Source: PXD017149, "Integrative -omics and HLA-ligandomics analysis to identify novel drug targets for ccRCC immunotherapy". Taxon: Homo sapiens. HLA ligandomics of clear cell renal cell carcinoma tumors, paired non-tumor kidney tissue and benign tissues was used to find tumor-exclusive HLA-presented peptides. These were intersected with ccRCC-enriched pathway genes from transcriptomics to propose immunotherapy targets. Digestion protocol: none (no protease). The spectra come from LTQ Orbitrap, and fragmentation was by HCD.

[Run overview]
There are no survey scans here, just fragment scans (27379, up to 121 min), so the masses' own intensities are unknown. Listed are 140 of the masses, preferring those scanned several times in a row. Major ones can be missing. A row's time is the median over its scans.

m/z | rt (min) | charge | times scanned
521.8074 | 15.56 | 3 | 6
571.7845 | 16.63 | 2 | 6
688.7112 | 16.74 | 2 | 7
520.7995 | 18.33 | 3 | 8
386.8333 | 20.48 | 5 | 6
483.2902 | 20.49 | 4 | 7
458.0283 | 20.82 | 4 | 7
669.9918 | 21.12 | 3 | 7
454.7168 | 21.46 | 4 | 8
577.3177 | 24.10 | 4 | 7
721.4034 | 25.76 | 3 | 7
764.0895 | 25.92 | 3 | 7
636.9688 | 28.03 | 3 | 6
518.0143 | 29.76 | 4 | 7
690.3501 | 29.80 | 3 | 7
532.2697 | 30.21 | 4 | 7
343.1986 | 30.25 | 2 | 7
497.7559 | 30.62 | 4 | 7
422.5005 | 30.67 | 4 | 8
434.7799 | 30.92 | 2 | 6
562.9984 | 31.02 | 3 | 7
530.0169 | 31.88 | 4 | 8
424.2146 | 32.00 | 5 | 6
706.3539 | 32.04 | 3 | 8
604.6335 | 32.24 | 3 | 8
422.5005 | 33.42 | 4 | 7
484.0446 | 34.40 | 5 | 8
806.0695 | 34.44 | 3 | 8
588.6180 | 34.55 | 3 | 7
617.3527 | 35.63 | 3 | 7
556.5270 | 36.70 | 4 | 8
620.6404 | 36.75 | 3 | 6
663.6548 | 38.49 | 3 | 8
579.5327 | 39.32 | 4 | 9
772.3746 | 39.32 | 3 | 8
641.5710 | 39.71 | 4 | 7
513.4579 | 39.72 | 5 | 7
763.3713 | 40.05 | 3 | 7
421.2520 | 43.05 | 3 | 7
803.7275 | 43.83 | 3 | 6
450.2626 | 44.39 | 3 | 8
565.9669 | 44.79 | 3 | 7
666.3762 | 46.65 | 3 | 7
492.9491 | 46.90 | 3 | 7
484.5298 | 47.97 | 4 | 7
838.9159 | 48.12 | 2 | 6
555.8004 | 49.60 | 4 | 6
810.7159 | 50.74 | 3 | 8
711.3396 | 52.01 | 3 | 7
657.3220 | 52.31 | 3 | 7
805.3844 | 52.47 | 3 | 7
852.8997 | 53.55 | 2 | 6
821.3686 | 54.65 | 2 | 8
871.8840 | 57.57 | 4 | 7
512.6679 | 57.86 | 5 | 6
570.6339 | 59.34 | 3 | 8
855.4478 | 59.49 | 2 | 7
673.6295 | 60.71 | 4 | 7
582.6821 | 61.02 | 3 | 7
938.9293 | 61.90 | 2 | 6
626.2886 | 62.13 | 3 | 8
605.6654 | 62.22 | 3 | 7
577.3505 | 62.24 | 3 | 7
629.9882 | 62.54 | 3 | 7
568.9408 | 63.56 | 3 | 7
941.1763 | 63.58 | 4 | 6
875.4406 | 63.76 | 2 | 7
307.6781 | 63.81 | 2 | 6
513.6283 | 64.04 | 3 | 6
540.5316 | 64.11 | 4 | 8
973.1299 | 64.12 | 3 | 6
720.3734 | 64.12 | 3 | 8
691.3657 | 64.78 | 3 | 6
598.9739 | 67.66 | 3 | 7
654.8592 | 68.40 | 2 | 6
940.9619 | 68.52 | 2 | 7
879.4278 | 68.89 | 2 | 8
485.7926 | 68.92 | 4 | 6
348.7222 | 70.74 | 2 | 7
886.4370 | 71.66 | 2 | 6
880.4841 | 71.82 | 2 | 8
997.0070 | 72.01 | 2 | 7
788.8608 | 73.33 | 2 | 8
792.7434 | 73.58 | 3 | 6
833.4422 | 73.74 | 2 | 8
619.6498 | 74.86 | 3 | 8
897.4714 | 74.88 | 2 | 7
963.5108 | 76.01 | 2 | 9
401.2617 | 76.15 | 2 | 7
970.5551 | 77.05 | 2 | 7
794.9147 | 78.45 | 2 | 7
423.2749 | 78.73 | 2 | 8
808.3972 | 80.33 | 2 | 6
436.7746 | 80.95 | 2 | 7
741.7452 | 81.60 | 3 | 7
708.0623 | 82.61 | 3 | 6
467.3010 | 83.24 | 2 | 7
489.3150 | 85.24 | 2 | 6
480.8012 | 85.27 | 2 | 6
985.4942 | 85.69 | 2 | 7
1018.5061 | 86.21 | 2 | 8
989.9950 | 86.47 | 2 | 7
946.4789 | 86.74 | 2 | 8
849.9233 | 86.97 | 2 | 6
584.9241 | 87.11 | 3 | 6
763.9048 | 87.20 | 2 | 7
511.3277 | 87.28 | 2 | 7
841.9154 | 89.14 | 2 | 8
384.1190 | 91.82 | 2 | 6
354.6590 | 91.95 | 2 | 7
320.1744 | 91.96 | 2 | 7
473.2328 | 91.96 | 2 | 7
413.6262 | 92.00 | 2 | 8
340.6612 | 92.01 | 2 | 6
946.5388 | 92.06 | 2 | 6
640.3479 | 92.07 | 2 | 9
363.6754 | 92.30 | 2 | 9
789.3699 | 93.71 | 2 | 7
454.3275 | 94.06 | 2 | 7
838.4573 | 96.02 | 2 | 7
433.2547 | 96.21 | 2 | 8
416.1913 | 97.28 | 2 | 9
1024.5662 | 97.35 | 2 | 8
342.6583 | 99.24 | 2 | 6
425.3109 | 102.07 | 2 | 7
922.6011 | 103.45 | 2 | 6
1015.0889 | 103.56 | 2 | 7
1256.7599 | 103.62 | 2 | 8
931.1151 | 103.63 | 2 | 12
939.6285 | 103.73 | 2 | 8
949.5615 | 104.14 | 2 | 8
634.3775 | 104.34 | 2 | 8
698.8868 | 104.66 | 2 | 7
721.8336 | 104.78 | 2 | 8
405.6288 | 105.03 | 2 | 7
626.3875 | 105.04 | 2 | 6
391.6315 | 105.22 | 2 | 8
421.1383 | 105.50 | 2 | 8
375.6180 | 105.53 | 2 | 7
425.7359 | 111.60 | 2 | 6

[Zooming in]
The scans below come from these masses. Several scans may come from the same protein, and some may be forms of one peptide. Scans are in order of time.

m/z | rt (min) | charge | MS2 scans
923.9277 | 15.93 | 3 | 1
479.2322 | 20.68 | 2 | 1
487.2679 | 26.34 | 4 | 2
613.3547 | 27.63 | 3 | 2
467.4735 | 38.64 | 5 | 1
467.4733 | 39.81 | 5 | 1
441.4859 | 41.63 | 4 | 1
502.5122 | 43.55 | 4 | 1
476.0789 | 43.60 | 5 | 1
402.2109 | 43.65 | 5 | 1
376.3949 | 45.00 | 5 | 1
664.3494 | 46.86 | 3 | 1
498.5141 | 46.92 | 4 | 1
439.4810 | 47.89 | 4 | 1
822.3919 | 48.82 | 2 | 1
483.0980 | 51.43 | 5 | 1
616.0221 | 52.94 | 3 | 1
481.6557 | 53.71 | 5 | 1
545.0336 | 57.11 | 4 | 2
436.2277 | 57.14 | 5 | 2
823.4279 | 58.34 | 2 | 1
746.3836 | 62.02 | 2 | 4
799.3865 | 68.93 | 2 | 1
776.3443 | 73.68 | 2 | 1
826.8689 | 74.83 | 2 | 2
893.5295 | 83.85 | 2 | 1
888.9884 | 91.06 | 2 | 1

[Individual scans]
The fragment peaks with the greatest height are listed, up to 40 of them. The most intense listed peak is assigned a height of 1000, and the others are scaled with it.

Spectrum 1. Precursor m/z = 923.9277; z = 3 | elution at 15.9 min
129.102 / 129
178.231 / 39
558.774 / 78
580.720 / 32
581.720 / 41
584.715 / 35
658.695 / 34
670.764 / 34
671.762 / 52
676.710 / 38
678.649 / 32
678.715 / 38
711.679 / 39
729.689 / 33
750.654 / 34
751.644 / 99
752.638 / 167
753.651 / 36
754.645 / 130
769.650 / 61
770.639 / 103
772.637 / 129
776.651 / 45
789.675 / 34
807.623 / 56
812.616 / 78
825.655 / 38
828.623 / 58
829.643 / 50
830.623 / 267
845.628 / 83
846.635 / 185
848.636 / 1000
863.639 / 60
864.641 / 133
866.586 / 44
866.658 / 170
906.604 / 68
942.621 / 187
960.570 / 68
Match: unidentified

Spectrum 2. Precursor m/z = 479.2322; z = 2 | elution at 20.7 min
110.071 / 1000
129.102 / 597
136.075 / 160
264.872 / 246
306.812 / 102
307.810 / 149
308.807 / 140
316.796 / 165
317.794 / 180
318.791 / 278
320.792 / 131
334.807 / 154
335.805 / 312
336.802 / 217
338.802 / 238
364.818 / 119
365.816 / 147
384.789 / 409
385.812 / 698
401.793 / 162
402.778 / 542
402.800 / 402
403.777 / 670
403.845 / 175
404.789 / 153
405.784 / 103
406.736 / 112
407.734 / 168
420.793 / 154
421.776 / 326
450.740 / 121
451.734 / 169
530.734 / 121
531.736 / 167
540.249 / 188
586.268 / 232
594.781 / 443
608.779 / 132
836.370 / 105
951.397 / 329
Match: none found

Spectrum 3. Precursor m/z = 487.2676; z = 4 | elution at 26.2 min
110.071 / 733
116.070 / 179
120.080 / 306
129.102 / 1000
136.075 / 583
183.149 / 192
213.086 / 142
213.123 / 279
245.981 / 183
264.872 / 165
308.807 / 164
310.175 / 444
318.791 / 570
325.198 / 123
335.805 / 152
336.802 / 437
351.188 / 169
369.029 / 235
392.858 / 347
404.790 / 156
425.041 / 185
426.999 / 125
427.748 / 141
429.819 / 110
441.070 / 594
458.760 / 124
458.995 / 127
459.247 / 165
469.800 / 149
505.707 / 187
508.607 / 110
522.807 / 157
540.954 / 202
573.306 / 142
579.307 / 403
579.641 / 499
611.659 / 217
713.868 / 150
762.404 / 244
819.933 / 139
Match: LPPDFEKEGNRPKKPPP
Estimated confidence: strong
Explained peaks:
y(1): 116.07
F immonium: 120.08
a(2): 183.15
y(2): 213.12
y(3): 310.18
y(16)^4: 459.00
y(16)^4 iso1: 459.25
y(15)^3: 579.31
y(15)^3 iso1: 579.64
y(16)^3: 611.66
y(14)^2: 819.93

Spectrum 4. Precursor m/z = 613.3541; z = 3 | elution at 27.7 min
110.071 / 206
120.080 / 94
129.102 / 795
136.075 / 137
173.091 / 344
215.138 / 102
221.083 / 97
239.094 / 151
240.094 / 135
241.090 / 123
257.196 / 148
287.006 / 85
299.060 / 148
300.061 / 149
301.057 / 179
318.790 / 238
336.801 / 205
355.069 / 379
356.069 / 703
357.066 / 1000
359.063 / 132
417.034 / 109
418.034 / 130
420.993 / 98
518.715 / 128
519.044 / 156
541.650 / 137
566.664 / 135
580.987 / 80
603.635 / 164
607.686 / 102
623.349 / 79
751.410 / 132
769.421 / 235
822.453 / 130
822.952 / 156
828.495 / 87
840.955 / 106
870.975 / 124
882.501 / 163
Match: ELERIQIQEAAKKKPG
Estimated confidence: strong
Explained peaks:
y(2): 173.09
a(2): 215.14
precursor-17^3: 607.69
b(5)-18: 623.35
b(6)-18: 751.41
b(6): 769.42
y(8): 828.50
b(7): 882.50

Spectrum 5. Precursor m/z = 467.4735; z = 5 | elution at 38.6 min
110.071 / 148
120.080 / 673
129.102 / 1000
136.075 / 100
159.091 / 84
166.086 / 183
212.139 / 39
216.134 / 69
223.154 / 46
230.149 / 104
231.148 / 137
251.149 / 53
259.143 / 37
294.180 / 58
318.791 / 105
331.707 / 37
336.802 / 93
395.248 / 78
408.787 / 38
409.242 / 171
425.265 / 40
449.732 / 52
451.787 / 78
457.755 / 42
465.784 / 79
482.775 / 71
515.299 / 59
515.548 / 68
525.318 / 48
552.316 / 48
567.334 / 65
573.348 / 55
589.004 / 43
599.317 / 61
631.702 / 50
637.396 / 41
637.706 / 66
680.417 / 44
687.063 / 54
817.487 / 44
Match: KFPGRQKIHISKKWGFTKF
Estimated confidence: weak
Explained peaks:
H immonium: 110.07
F immonium: 120.08
W immonium: 159.09
y(1): 166.09
b(2)-17: 259.14
y(2): 294.18
internal-PGRQK: 567.33
y(5): 599.32
internal-PGRQKI: 680.42

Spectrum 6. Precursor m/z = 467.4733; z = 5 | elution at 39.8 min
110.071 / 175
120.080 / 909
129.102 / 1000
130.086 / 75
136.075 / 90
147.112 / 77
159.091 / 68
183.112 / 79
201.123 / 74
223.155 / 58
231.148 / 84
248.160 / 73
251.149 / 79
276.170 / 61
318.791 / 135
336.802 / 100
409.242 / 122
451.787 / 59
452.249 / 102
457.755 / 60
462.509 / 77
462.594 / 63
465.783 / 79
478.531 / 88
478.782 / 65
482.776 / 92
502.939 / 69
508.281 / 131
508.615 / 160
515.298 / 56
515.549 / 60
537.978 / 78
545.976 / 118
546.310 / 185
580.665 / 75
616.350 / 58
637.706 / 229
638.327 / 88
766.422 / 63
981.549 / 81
Match: FKFPGRQKIHISKKWGFTK
Estimated confidence: very strong
Explained peaks:
H immonium: 110.07
F immonium: 120.08
y(1)-18: 129.10
y(1)-17: 130.09
y(1): 147.11
W immonium: 159.09
y(2): 248.16
b(2): 276.17
y(4): 452.25
y(10)^2: 616.35
y(16)^3: 637.71
y(5): 638.33
y(6): 766.42
y(8): 981.55

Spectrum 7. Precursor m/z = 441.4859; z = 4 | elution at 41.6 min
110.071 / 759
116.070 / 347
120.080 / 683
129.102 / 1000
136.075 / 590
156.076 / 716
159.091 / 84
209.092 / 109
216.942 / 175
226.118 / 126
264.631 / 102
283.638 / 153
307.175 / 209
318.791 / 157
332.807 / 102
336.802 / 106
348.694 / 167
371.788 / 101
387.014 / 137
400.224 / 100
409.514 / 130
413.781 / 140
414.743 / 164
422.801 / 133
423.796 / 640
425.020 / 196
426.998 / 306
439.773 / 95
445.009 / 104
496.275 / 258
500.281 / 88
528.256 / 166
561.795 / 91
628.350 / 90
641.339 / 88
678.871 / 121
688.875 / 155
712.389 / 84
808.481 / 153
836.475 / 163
Match: HKFDLMYAKRAFVH
Estimated confidence: strong
Explained peaks:
H immonium: 110.07
F immonium: 120.08
Y immonium: 136.08
y(1): 156.08
b(4)^2: 264.63
y(7)^2: 414.74
y(8)^2: 496.28
b(4): 528.26
y(9)^2: 561.80
b(5): 641.34

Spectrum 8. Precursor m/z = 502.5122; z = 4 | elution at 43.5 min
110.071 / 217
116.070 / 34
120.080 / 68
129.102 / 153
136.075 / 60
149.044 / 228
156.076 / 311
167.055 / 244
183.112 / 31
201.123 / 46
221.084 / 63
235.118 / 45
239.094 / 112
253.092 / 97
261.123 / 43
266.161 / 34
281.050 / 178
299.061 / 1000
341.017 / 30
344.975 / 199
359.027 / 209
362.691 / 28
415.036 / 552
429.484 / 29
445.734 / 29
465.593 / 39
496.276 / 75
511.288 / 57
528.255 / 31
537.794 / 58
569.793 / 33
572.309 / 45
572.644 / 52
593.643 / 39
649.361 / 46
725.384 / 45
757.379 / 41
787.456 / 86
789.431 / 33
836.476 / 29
Match: LDHKFDLM(ox)YAKRAFVH
Estimated confidence: strong
Explained peaks:
H immonium: 110.07
F immonium: 120.08
Y immonium: 136.08
y(1): 156.08
a(2): 201.12
y(8)^2: 496.28
y(9)-64^2: 537.79
y(9)^2: 569.79
y(14)^3: 593.64
y(12)-64^2: 725.38
y(12)^2: 757.38

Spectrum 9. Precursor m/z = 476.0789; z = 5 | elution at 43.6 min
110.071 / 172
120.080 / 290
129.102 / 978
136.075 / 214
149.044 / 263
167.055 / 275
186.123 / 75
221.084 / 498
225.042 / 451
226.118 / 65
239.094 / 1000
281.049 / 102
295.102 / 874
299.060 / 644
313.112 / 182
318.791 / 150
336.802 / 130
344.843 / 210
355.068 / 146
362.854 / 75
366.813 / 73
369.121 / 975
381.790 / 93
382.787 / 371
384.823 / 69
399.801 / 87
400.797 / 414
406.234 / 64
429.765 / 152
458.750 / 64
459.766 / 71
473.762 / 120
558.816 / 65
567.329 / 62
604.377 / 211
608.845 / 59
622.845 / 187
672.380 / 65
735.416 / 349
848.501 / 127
Match: GKPQGTVARVHIGQVIMSIRTK
Estimated confidence: weak
Explained peaks:
H immonium: 110.07
y(1)-18: 129.10
b(2): 186.12
b(5)-17^2: 226.12
y(5): 604.38
y(6): 735.42
y(7): 848.50

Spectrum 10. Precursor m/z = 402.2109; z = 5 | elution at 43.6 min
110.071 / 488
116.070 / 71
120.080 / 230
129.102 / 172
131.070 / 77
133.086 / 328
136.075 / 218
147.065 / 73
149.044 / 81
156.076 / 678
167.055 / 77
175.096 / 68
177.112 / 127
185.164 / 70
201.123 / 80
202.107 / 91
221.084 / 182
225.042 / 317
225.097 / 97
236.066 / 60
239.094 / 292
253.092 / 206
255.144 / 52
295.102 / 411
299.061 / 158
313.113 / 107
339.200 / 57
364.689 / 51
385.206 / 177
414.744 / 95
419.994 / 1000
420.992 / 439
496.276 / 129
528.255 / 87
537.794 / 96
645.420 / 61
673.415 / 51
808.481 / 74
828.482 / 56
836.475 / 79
Compared with scan 7, this peptide measures about 244.10 Da heavier. Recurring here: scan 7's y(1), y(7)^2 and y(8)^2.
Match: LDHKFDLM(ox)YAKRAFVH
Estimated confidence: strong
Explained peaks:
H immonium: 110.07
F immonium: 120.08
Y immonium: 136.08
y(1): 156.08
a(2): 201.12
y(2): 255.14
y(7)^2: 414.74
y(8)^2: 496.28
internal-DHKF: 528.26
y(7): 828.48

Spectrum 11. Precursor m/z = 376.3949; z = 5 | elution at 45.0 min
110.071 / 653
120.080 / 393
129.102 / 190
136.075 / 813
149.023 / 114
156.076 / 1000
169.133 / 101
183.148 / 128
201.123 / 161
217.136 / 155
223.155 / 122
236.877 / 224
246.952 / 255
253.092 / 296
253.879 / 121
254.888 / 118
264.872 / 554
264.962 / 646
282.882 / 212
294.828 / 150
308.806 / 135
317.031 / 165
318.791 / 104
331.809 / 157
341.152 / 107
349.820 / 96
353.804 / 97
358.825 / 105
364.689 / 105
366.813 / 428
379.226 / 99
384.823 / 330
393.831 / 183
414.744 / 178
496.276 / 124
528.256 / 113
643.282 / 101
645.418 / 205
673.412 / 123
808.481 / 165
Compared with scan 7, the neutral mass is about 115.02 Da heavier. Shared peaks include scan 7's y(1), y(7)^2 and y(8)^2. Moved by the same mass: scan 7's b(4) to 643.28 (b(5) here).
Match: DHKFDLMYAKRAFVH
Estimated confidence: very strong
Explained peaks:
H immonium: 110.07
F immonium: 120.08
Y immonium: 136.08
y(1): 156.08
b(2): 253.09
y(6)^2: 379.23
y(7)^2: 414.74
y(8)^2: 496.28
b(4): 528.26
b(5): 643.28

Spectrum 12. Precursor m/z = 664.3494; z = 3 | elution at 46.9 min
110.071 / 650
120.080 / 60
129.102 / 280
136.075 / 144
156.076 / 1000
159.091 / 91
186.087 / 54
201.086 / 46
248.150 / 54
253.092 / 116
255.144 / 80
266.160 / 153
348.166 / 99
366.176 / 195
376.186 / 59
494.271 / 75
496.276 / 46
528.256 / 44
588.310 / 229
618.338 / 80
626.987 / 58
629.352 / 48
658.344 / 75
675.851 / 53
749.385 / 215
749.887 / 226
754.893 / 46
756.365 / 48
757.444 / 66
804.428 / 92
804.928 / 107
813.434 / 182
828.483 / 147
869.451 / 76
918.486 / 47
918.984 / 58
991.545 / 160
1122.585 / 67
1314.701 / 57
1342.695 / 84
Against scan 10, the neutral mass is about 15.99 Da lighter. Recurring here: that scan's y(1), y(2), y(7) and y(8)^2.
Match: LDHKFDLMYAKRAFVH
Estimated confidence: very strong
Explained peaks:
H immonium: 110.07
F immonium: 120.08
Y immonium: 136.08
y(1): 156.08
internal-DH: 253.09
y(2): 255.14
internal-HK: 266.16
b(3)-18: 348.17
b(3): 366.18
internal-FDL: 376.19
b(4): 494.27
y(8)^2: 496.28
internal-DHKF: 528.26
y(14)^3: 588.31
y(10)^2: 618.34
y(5): 629.35
precursor-18^3: 658.34
y(11)^2: 675.85
y(12)^2: 749.39
y(12)^2 iso1: 749.89
b(6): 756.37
y(6): 757.44
y(13)-18^2: 804.43
y(13)-18^2 iso1: 804.93
y(13)^2: 813.43
y(7): 828.48
b(7): 869.45
b(15)^2: 918.49
b(15)^2 iso1: 918.98
y(8): 991.55
y(9): 1122.59

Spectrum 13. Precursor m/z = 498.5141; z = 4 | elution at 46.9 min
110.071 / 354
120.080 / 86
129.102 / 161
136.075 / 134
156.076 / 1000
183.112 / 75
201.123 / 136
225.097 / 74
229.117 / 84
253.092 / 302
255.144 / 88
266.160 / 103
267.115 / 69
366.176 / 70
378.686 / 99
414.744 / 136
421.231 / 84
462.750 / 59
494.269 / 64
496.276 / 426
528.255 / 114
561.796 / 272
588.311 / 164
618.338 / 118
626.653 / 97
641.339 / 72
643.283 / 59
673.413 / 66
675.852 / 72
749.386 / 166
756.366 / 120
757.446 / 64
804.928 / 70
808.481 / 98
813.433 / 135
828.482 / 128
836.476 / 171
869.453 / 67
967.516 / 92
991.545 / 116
Same neutral mass as scan 12, at another charge and at about the same time. The peaks in common include scan 12's y(7), y(8), y(8)^2, y(10)^2, y(11)^2, y(12)^2, y(13)^2 and y(14)^3.
Match: LDHKFDLMYAKRAFVH
Estimated confidence: very strong
Explained peaks:
H immonium: 110.07
F immonium: 120.08
Y immonium: 136.08
y(1): 156.08
a(2): 201.12
internal-DH-28: 225.10
b(2): 229.12
internal-DH: 253.09
y(2): 255.14
internal-HK: 266.16
b(3): 366.18
b(6)^2: 378.69
y(7)^2: 414.74
b(4): 494.27
y(8)^2: 496.28
internal-DHKF: 528.26
y(9)^2: 561.80
y(14)^3: 588.31
y(10)^2: 618.34
y(15)^3: 626.65
b(5): 641.34
y(11)^2: 675.85
y(12)^2: 749.39
b(6): 756.37
y(6): 757.45
y(13)^2: 813.43
y(7): 828.48
b(7): 869.45
y(8): 991.55

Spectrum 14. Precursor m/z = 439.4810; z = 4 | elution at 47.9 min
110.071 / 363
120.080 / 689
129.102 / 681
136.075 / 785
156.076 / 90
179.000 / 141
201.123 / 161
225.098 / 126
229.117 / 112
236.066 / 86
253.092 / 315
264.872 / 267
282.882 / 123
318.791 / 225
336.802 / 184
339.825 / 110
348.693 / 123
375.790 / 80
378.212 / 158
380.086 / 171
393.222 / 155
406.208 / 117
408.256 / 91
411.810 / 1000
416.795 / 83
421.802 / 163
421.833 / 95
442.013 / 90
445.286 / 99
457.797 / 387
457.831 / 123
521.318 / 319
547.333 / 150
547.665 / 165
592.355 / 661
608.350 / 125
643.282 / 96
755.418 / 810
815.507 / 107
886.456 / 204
Relative to scan 12, the neutral mass is about 236.13 Da lighter. Moved by the same mass, divided by the ion's charge: that scan's y(5) to 393.22 (y(3) here), y(6) to 521.32 (y(4) here), y(7) to 592.36 (y(5) here), y(8) to 755.42 (y(6) here), y(8)^2 to 378.21 (y(6)^2 here).
Match: LDHKFDLMYAKRAF
Estimated confidence: strong
Explained peaks:
H immonium: 110.07
F immonium: 120.08
Y immonium: 136.08
a(2): 201.12
internal-DH-28: 225.10
b(2): 229.12
internal-DH: 253.09
y(6)^2: 378.21
y(3): 393.22
y(4): 521.32
y(5): 592.36
y(6): 755.42
y(7): 886.46

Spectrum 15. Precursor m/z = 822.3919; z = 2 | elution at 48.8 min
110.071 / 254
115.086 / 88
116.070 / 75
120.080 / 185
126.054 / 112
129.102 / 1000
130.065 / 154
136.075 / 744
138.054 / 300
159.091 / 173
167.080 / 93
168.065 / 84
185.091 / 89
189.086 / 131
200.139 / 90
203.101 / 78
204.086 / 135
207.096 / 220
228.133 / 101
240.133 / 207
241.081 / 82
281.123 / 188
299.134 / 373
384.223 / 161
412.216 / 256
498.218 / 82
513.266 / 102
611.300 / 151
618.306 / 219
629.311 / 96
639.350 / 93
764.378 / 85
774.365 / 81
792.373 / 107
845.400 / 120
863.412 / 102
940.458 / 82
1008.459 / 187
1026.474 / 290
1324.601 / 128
Match: EEEKIYAYPSNITS
Estimated confidence: strong
Explained peaks:
Y immonium: 136.08
y(2)-18: 189.09
y(2): 207.10
b(2)-18: 241.08
internal-PSN-18: 281.12
internal-PSN: 299.13
internal-PSNI: 412.22
b(4)-18: 498.22
internal-PSNIT: 513.27
b(5)-18: 611.30
y(6): 618.31
b(5): 629.31
a(6): 764.38
b(6)-18: 774.37
b(6): 792.37
b(7)-18: 845.40
b(7): 863.41
b(8)-18: 1008.46
b(8): 1026.47
b(11): 1324.60

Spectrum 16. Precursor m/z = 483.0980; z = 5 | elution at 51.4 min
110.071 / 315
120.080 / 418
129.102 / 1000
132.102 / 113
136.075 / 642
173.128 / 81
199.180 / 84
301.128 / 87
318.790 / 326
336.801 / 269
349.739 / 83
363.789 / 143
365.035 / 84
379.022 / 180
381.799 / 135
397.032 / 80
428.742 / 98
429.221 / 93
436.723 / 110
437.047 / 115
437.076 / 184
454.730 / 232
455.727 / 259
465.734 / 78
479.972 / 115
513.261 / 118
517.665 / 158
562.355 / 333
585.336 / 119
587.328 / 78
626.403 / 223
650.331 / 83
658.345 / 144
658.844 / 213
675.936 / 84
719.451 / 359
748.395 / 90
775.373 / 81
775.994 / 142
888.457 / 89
Match: TGAKNLYIISVKGIKGRLNRLP
Estimated confidence: strong
Explained peaks:
Y immonium: 136.08
y(13)^3: 479.97
y(14)^3: 517.67
y(10)^2: 562.36
b(6): 585.34
y(11)^2: 626.40
y(12)^2: 675.94
y(13)^2: 719.45
b(7): 748.40
y(14)^2: 775.99

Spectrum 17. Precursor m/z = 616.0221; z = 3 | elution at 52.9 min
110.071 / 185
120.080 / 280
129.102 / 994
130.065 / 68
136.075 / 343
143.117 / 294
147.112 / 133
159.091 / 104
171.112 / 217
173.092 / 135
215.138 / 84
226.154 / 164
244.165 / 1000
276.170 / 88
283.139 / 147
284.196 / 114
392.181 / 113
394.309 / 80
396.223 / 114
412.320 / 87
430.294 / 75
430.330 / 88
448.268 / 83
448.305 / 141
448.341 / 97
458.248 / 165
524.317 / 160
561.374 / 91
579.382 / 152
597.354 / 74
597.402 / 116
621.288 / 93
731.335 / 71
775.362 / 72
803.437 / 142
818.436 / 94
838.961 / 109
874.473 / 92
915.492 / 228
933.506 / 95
Match: AVIFKTIVAKEICADPK
Estimated confidence: strong
Explained peaks:
F immonium: 120.08
y(1)-18: 129.10
a(2): 143.12
y(1): 147.11
b(2): 171.11
y(2)-18: 226.15
y(2): 244.17
b(3): 284.20
y(7): 775.36

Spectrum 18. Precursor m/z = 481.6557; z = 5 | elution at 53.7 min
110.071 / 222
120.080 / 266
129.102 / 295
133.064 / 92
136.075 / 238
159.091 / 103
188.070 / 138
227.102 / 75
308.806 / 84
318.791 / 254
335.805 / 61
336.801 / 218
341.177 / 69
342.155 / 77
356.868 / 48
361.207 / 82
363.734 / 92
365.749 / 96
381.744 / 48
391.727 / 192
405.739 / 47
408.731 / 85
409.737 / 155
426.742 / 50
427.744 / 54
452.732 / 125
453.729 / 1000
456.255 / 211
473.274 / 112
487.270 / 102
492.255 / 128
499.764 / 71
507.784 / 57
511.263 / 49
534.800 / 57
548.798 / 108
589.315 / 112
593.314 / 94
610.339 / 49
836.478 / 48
Match: ARLDHKFDLMYAKRAFVHW
Estimated confidence: strong
Explained peaks:
H immonium: 110.07
F immonium: 120.08
Y immonium: 136.08
W immonium: 159.09
y(2): 342.16
b(6)^2: 361.21
b(4): 456.26
b(8)^2: 492.26
y(8)^2: 507.78
b(9)^2: 548.80
y(9)^2: 589.32
b(5): 593.31

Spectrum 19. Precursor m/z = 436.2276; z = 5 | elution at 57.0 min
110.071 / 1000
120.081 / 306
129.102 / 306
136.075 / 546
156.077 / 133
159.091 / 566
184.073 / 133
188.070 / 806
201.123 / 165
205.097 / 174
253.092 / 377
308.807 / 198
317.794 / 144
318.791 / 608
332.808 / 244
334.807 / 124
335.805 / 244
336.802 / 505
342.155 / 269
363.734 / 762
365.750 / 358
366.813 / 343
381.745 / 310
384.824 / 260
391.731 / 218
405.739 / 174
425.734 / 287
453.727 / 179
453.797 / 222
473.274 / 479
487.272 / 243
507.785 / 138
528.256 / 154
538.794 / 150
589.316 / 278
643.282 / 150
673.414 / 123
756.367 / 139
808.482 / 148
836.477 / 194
Against scan 13, this peptide measures about 186.07 Da heavier. The peaks in common include that scan's b(6). Shifted by that mass, divided by the ion's charge: that scan's y(1) to 342.16 (y(2) here), y(7)^2 to 507.79 (y(8)^2 here), y(8)^2 to 589.32 (y(9)^2 here).
Match: LDHKFDLMYAKRAFVHW
Estimated confidence: strong
Explained peaks:
H immonium: 110.07
F immonium: 120.08
Y immonium: 136.08
W immonium: 159.09
a(2): 201.12
y(1): 205.10
y(2): 342.16
y(8)^2: 507.79
internal-DHKF: 528.26
y(9)^2: 589.32
b(6): 756.37

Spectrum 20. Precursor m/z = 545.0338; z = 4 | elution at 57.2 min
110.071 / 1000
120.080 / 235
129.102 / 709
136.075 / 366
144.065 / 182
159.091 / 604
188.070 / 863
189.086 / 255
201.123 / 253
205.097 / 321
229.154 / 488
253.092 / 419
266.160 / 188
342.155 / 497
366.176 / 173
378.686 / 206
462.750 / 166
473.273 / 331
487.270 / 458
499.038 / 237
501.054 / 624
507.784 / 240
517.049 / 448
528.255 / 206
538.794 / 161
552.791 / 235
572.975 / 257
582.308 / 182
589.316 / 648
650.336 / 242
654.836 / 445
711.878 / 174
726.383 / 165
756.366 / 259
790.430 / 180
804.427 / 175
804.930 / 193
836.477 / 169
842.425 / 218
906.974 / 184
The same neutral mass as scan 19, in a different charge state and at about the same time. The peaks in common include that scan's b(6), y(1), y(2), y(8)^2 and y(9)^2.
Match: LDHKFDLMYAKRAFVHW
Estimated confidence: very strong
Explained peaks:
H immonium: 110.07
F immonium: 120.08
Y immonium: 136.08
W immonium: 159.09
a(2): 201.12
y(1): 205.10
internal-DH: 253.09
internal-HK: 266.16
y(2): 342.16
b(3): 366.18
b(6)^2: 378.69
y(8)^2: 507.78
internal-DHKF: 528.26
y(9)^2: 589.32
y(15)^3: 650.34
y(10)^2: 654.84
b(6): 756.37
y(13)^2: 842.43

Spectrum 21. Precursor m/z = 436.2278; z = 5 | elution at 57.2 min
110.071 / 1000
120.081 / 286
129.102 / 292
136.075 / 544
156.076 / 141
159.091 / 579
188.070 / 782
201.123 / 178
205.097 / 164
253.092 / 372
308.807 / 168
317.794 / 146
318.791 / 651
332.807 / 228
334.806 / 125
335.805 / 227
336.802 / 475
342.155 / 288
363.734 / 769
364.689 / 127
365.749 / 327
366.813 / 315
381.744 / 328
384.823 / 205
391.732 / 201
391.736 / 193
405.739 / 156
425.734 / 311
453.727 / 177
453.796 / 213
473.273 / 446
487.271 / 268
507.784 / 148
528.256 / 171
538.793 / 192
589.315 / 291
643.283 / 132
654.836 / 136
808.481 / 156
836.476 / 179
The same precursor as scan 19 and at about the same time. Recurring here: that scan's y(1), y(2), y(8)^2 and y(9)^2.
Match: LDHKFDLMYAKRAFVHW
Estimated confidence: strong
Explained peaks:
H immonium: 110.07
F immonium: 120.08
Y immonium: 136.08
W immonium: 159.09
a(2): 201.12
y(1): 205.10
y(2): 342.16
y(8)^2: 507.78
internal-DHKF: 528.26
y(9)^2: 589.32
y(10)^2: 654.84

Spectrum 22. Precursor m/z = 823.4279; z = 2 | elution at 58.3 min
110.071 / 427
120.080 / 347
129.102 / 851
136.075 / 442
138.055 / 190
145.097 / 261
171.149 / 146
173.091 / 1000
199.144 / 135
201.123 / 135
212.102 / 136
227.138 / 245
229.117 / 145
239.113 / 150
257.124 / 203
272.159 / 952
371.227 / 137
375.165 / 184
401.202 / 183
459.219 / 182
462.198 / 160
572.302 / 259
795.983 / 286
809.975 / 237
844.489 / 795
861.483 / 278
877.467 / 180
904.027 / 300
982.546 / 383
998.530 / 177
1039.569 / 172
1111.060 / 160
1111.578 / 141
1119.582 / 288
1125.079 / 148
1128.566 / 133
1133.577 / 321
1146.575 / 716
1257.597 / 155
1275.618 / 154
Match: TAVVEPYNSILTTHT
Estimated confidence: very strong
Explained peaks:
H immonium: 110.07
Y immonium: 136.08
a(2): 145.10
internal-VV-28: 171.15
b(2): 173.09
internal-VV: 199.14
internal-SI: 201.12
internal-VE: 229.12
y(2)-18: 239.11
y(2): 257.12
b(3): 272.16
b(4): 371.23
internal-PYN: 375.17
y(4): 459.22
internal-PYNS: 462.20
y(5): 572.30
y(10)-18: 1128.57
y(10): 1146.58
y(11)-18: 1257.60
y(11): 1275.62

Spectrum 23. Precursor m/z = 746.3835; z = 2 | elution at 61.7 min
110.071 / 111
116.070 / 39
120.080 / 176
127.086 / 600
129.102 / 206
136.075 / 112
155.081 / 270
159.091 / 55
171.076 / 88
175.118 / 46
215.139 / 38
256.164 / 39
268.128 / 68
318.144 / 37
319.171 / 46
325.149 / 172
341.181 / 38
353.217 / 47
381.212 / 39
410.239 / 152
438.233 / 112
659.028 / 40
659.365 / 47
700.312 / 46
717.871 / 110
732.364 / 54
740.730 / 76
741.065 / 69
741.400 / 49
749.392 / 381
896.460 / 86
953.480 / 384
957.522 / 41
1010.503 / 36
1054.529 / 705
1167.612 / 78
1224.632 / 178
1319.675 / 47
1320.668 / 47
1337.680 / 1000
Match: unassigned

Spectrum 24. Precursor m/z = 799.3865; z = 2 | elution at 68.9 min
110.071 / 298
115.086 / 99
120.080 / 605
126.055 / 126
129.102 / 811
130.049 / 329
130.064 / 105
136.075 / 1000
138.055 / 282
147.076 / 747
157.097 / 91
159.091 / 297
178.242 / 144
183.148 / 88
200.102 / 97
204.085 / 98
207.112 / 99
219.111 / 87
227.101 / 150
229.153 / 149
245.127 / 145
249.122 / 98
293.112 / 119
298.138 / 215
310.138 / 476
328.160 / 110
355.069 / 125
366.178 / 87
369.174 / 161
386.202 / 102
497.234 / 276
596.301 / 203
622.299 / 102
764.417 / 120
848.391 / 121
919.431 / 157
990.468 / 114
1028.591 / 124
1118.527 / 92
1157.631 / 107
Match: AAGQFFPEAAQVAYQ
Estimated confidence: very strong
Explained peaks:
a(2): 115.09
F immonium: 120.08
y(1)-17: 130.05
Y immonium: 136.08
y(1): 147.08
b(3): 200.10
internal-PE: 227.10
internal-FP: 245.13
y(2)-17: 293.11
internal-PEA: 298.14
y(2): 310.14
b(4): 328.16
internal-PEAA: 369.17
internal-PEAAQ: 497.23
internal-PEAAQV: 596.30
b(6): 622.30
b(8): 848.39
b(9): 919.43
b(10): 990.47
b(11): 1118.53

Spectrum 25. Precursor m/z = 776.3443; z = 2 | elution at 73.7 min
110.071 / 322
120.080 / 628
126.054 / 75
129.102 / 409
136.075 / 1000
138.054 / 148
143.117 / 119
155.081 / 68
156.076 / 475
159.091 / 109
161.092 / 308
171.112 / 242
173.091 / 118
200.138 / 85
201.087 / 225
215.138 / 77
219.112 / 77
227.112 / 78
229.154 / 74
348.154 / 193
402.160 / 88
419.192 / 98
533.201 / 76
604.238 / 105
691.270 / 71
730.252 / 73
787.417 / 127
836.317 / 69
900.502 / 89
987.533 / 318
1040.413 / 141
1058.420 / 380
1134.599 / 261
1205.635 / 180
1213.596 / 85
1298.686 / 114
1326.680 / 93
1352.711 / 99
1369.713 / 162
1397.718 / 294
Match: SGEQMASYFGYAVAA
Estimated confidence: strong
Explained peaks:
F immonium: 120.08
Y immonium: 136.08
y(2): 161.09
b(4): 402.16
b(5): 533.20
b(6): 604.24
b(7): 691.27
b(8)-18: 836.32
b(10)-18: 1040.41
b(10): 1058.42
Looks chimeric with: AEFAFSLYRQLAH, 2+, precursor 776.90. Ions: y(1) 156.08, b(2) 201.09, y(2) 227.11, b(3) 348.15, b(4) 419.19, y(6) 787.42, y(7) 900.50, y(8) 987.53, y(9) 1134.60, y(10) 1205.64, b(10) 1213.60, b(11) 1326.68, y(11) 1352.71, b(12) 1397.72

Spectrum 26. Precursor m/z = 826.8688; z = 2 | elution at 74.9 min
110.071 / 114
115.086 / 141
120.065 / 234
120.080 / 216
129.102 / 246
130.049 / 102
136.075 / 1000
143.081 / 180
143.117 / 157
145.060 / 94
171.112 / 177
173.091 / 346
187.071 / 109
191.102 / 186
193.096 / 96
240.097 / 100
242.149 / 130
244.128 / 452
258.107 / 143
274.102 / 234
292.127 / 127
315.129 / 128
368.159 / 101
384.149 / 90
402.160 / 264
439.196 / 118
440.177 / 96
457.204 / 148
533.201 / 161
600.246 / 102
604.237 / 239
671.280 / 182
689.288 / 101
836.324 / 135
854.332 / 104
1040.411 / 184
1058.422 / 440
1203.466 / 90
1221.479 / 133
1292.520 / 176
Against scan 25, this peptide measures about 101.05 Da heavier. Shared peaks include scan 25's b(4), b(5), b(6) and b(10).
Match: SGEQMASYFGYAVAAT
Estimated confidence: very strong
Explained peaks:
internal-AA-28: 115.09
y(1): 120.07
F immonium: 120.08
Y immonium: 136.08
internal-AA: 143.08
internal-AV-28: 143.12
b(2): 145.06
internal-AV: 171.11
y(2)-18: 173.09
internal-GE: 187.07
y(2): 191.10
internal-EQ-18: 240.10
internal-AVA: 242.15
y(3)-18: 244.13
internal-EQ: 258.11
b(3): 274.10
internal-GYA: 292.13
internal-GEQ: 315.13
internal-YFG: 368.16
b(4)-18: 384.15
b(4): 402.16
internal-FGYA: 439.20
b(5): 533.20
b(6): 604.24
b(8)-18: 836.32
b(8): 854.33
b(10)-18: 1040.41
b(10): 1058.42
b(11)-18: 1203.47
b(11): 1221.48
b(12): 1292.52

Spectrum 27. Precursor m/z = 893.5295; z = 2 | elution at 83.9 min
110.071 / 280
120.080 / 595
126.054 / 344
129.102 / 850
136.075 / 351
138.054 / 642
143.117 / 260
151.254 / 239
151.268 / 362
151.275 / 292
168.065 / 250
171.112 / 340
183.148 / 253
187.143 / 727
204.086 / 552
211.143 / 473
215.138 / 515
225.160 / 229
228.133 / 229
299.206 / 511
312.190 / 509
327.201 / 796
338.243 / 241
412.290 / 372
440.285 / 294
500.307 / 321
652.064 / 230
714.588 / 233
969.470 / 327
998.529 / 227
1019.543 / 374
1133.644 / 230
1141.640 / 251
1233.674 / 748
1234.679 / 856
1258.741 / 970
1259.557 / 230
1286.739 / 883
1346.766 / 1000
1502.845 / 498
Match: IGIGVITIERAYPLTLG
Estimated confidence: strong
Explained peaks:
Y immonium: 136.08
a(2): 143.12
b(2): 171.11
internal-GIG: 228.13
internal-PLT: 312.19
internal-GIGV: 327.20
a(5): 412.29
b(5): 440.29
y(5): 500.31
y(9): 1019.54
y(11): 1233.67
y(11) iso1: 1234.68
a(12): 1258.74
b(12): 1286.74
y(12): 1346.77
y(14): 1502.85

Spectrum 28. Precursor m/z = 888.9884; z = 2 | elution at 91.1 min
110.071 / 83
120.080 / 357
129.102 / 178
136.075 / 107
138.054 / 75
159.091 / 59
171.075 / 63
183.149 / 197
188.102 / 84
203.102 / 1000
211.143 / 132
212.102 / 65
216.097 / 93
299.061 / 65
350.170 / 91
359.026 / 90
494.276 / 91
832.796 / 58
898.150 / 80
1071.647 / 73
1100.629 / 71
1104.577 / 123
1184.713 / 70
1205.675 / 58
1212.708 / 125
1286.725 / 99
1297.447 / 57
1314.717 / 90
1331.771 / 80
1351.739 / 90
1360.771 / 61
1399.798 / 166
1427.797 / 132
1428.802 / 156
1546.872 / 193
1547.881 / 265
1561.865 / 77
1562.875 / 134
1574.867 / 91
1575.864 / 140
Match: NTPIFFIRDPILFPS
Estimated confidence: strong
Explained peaks:
F immonium: 120.08
internal-PI-28: 183.15
a(2): 188.10
y(2): 203.10
internal-PI: 211.14
b(2): 216.10
y(3): 350.17
b(9): 1104.58
a(11): 1286.73
b(11): 1314.72
y(11): 1351.74
a(12): 1399.80
b(12): 1427.80
b(12) iso1: 1428.80
a(13): 1546.87
a(13) iso1: 1547.88
y(13): 1561.87
y(13) iso1: 1562.88
b(13): 1574.87
b(13) iso1: 1575.86

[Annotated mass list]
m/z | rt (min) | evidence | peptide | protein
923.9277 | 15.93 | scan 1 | unknown | -
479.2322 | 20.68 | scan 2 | unknown | -
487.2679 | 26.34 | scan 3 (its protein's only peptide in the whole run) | LPPDFEKEGNRPKKPPP | SH3KBP1 (rests on one peptide)
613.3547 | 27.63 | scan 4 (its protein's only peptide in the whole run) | ELERIQIQEAAKKKPG | SPOCK2 (rests on one peptide)
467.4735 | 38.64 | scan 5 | KFPGRQKIHISKKWGFTKF (uncertain) | RPL10L (or a close relative), if the peptide is right
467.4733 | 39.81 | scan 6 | FKFPGRQKIHISKKWGFTK | RPL10L (or a close relative)
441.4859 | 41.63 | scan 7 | HKFDLMYAKRAFVH | TUBA1A (or a close relative)
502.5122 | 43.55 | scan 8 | LDHKFDLM(ox)YAKRAFVH | TUBA1A (or a close relative)
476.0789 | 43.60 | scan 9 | GKPQGTVARVHIGQVIMSIRTK (uncertain) | RPL10L (or a close relative), if the peptide is right
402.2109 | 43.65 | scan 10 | LDHKFDLM(ox)YAKRAFVH | TUBA1A (or a close relative)
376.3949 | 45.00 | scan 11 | DHKFDLMYAKRAFVH | TUBA1A (or a close relative)
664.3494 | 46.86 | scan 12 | LDHKFDLMYAKRAFVH | TUBA1A (or a close relative)
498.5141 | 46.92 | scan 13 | LDHKFDLMYAKRAFVH | TUBA1A (or a close relative)
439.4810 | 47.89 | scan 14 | LDHKFDLMYAKRAF | TUBA1A (or a close relative)
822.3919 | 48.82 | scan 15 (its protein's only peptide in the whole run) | EEEKIYAYPSNITS | TMEM192 (rests on one peptide)
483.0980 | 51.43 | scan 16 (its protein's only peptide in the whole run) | TGAKNLYIISVKGIKGRLNRLP | RPL23 (rests on one peptide)
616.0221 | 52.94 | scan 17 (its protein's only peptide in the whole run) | AVIFKTIVAKEICADPK | CCL2 (rests on one peptide)
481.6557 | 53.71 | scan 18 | ARLDHKFDLMYAKRAFVHW | TUBA1A (or a close relative)
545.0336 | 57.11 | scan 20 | LDHKFDLMYAKRAFVHW | TUBA1A (or a close relative)
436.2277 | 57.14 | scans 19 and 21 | LDHKFDLMYAKRAFVHW | TUBA1A (or a close relative)
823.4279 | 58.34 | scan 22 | TAVVEPYNSILTTHT | TUBA1A (or a close relative)
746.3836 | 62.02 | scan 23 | unknown | -
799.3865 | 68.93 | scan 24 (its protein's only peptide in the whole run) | AAGQFFPEAAQVAYQ | ANXA6 (rests on one peptide)
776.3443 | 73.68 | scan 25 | SGEQMASYFGYAVAA | ITGA5
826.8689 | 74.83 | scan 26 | SGEQMASYFGYAVAAT | ITGA5
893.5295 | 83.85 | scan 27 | IGIGVITIERAYPLTLG | SLC34A2
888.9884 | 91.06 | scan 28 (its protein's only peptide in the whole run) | NTPIFFIRDPILFPS | CAT (rests on one peptide)

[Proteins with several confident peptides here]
- Scans 7, 8, 10, 11, 12, 13, 14, 18, 19, 20, 21 and 22: 7 peptides of Tubulin alpha-1A chain (TUBA1A, Q71U36). These scans cover residues 179-193 and 389-407 of its 451 residues. Each could also come from a close relative.
- Scans 25 and 26: 2 peptides of Integrin alpha-5 (ITGA5, P08648). These scans cover residues 318-333 of its 1049 residues.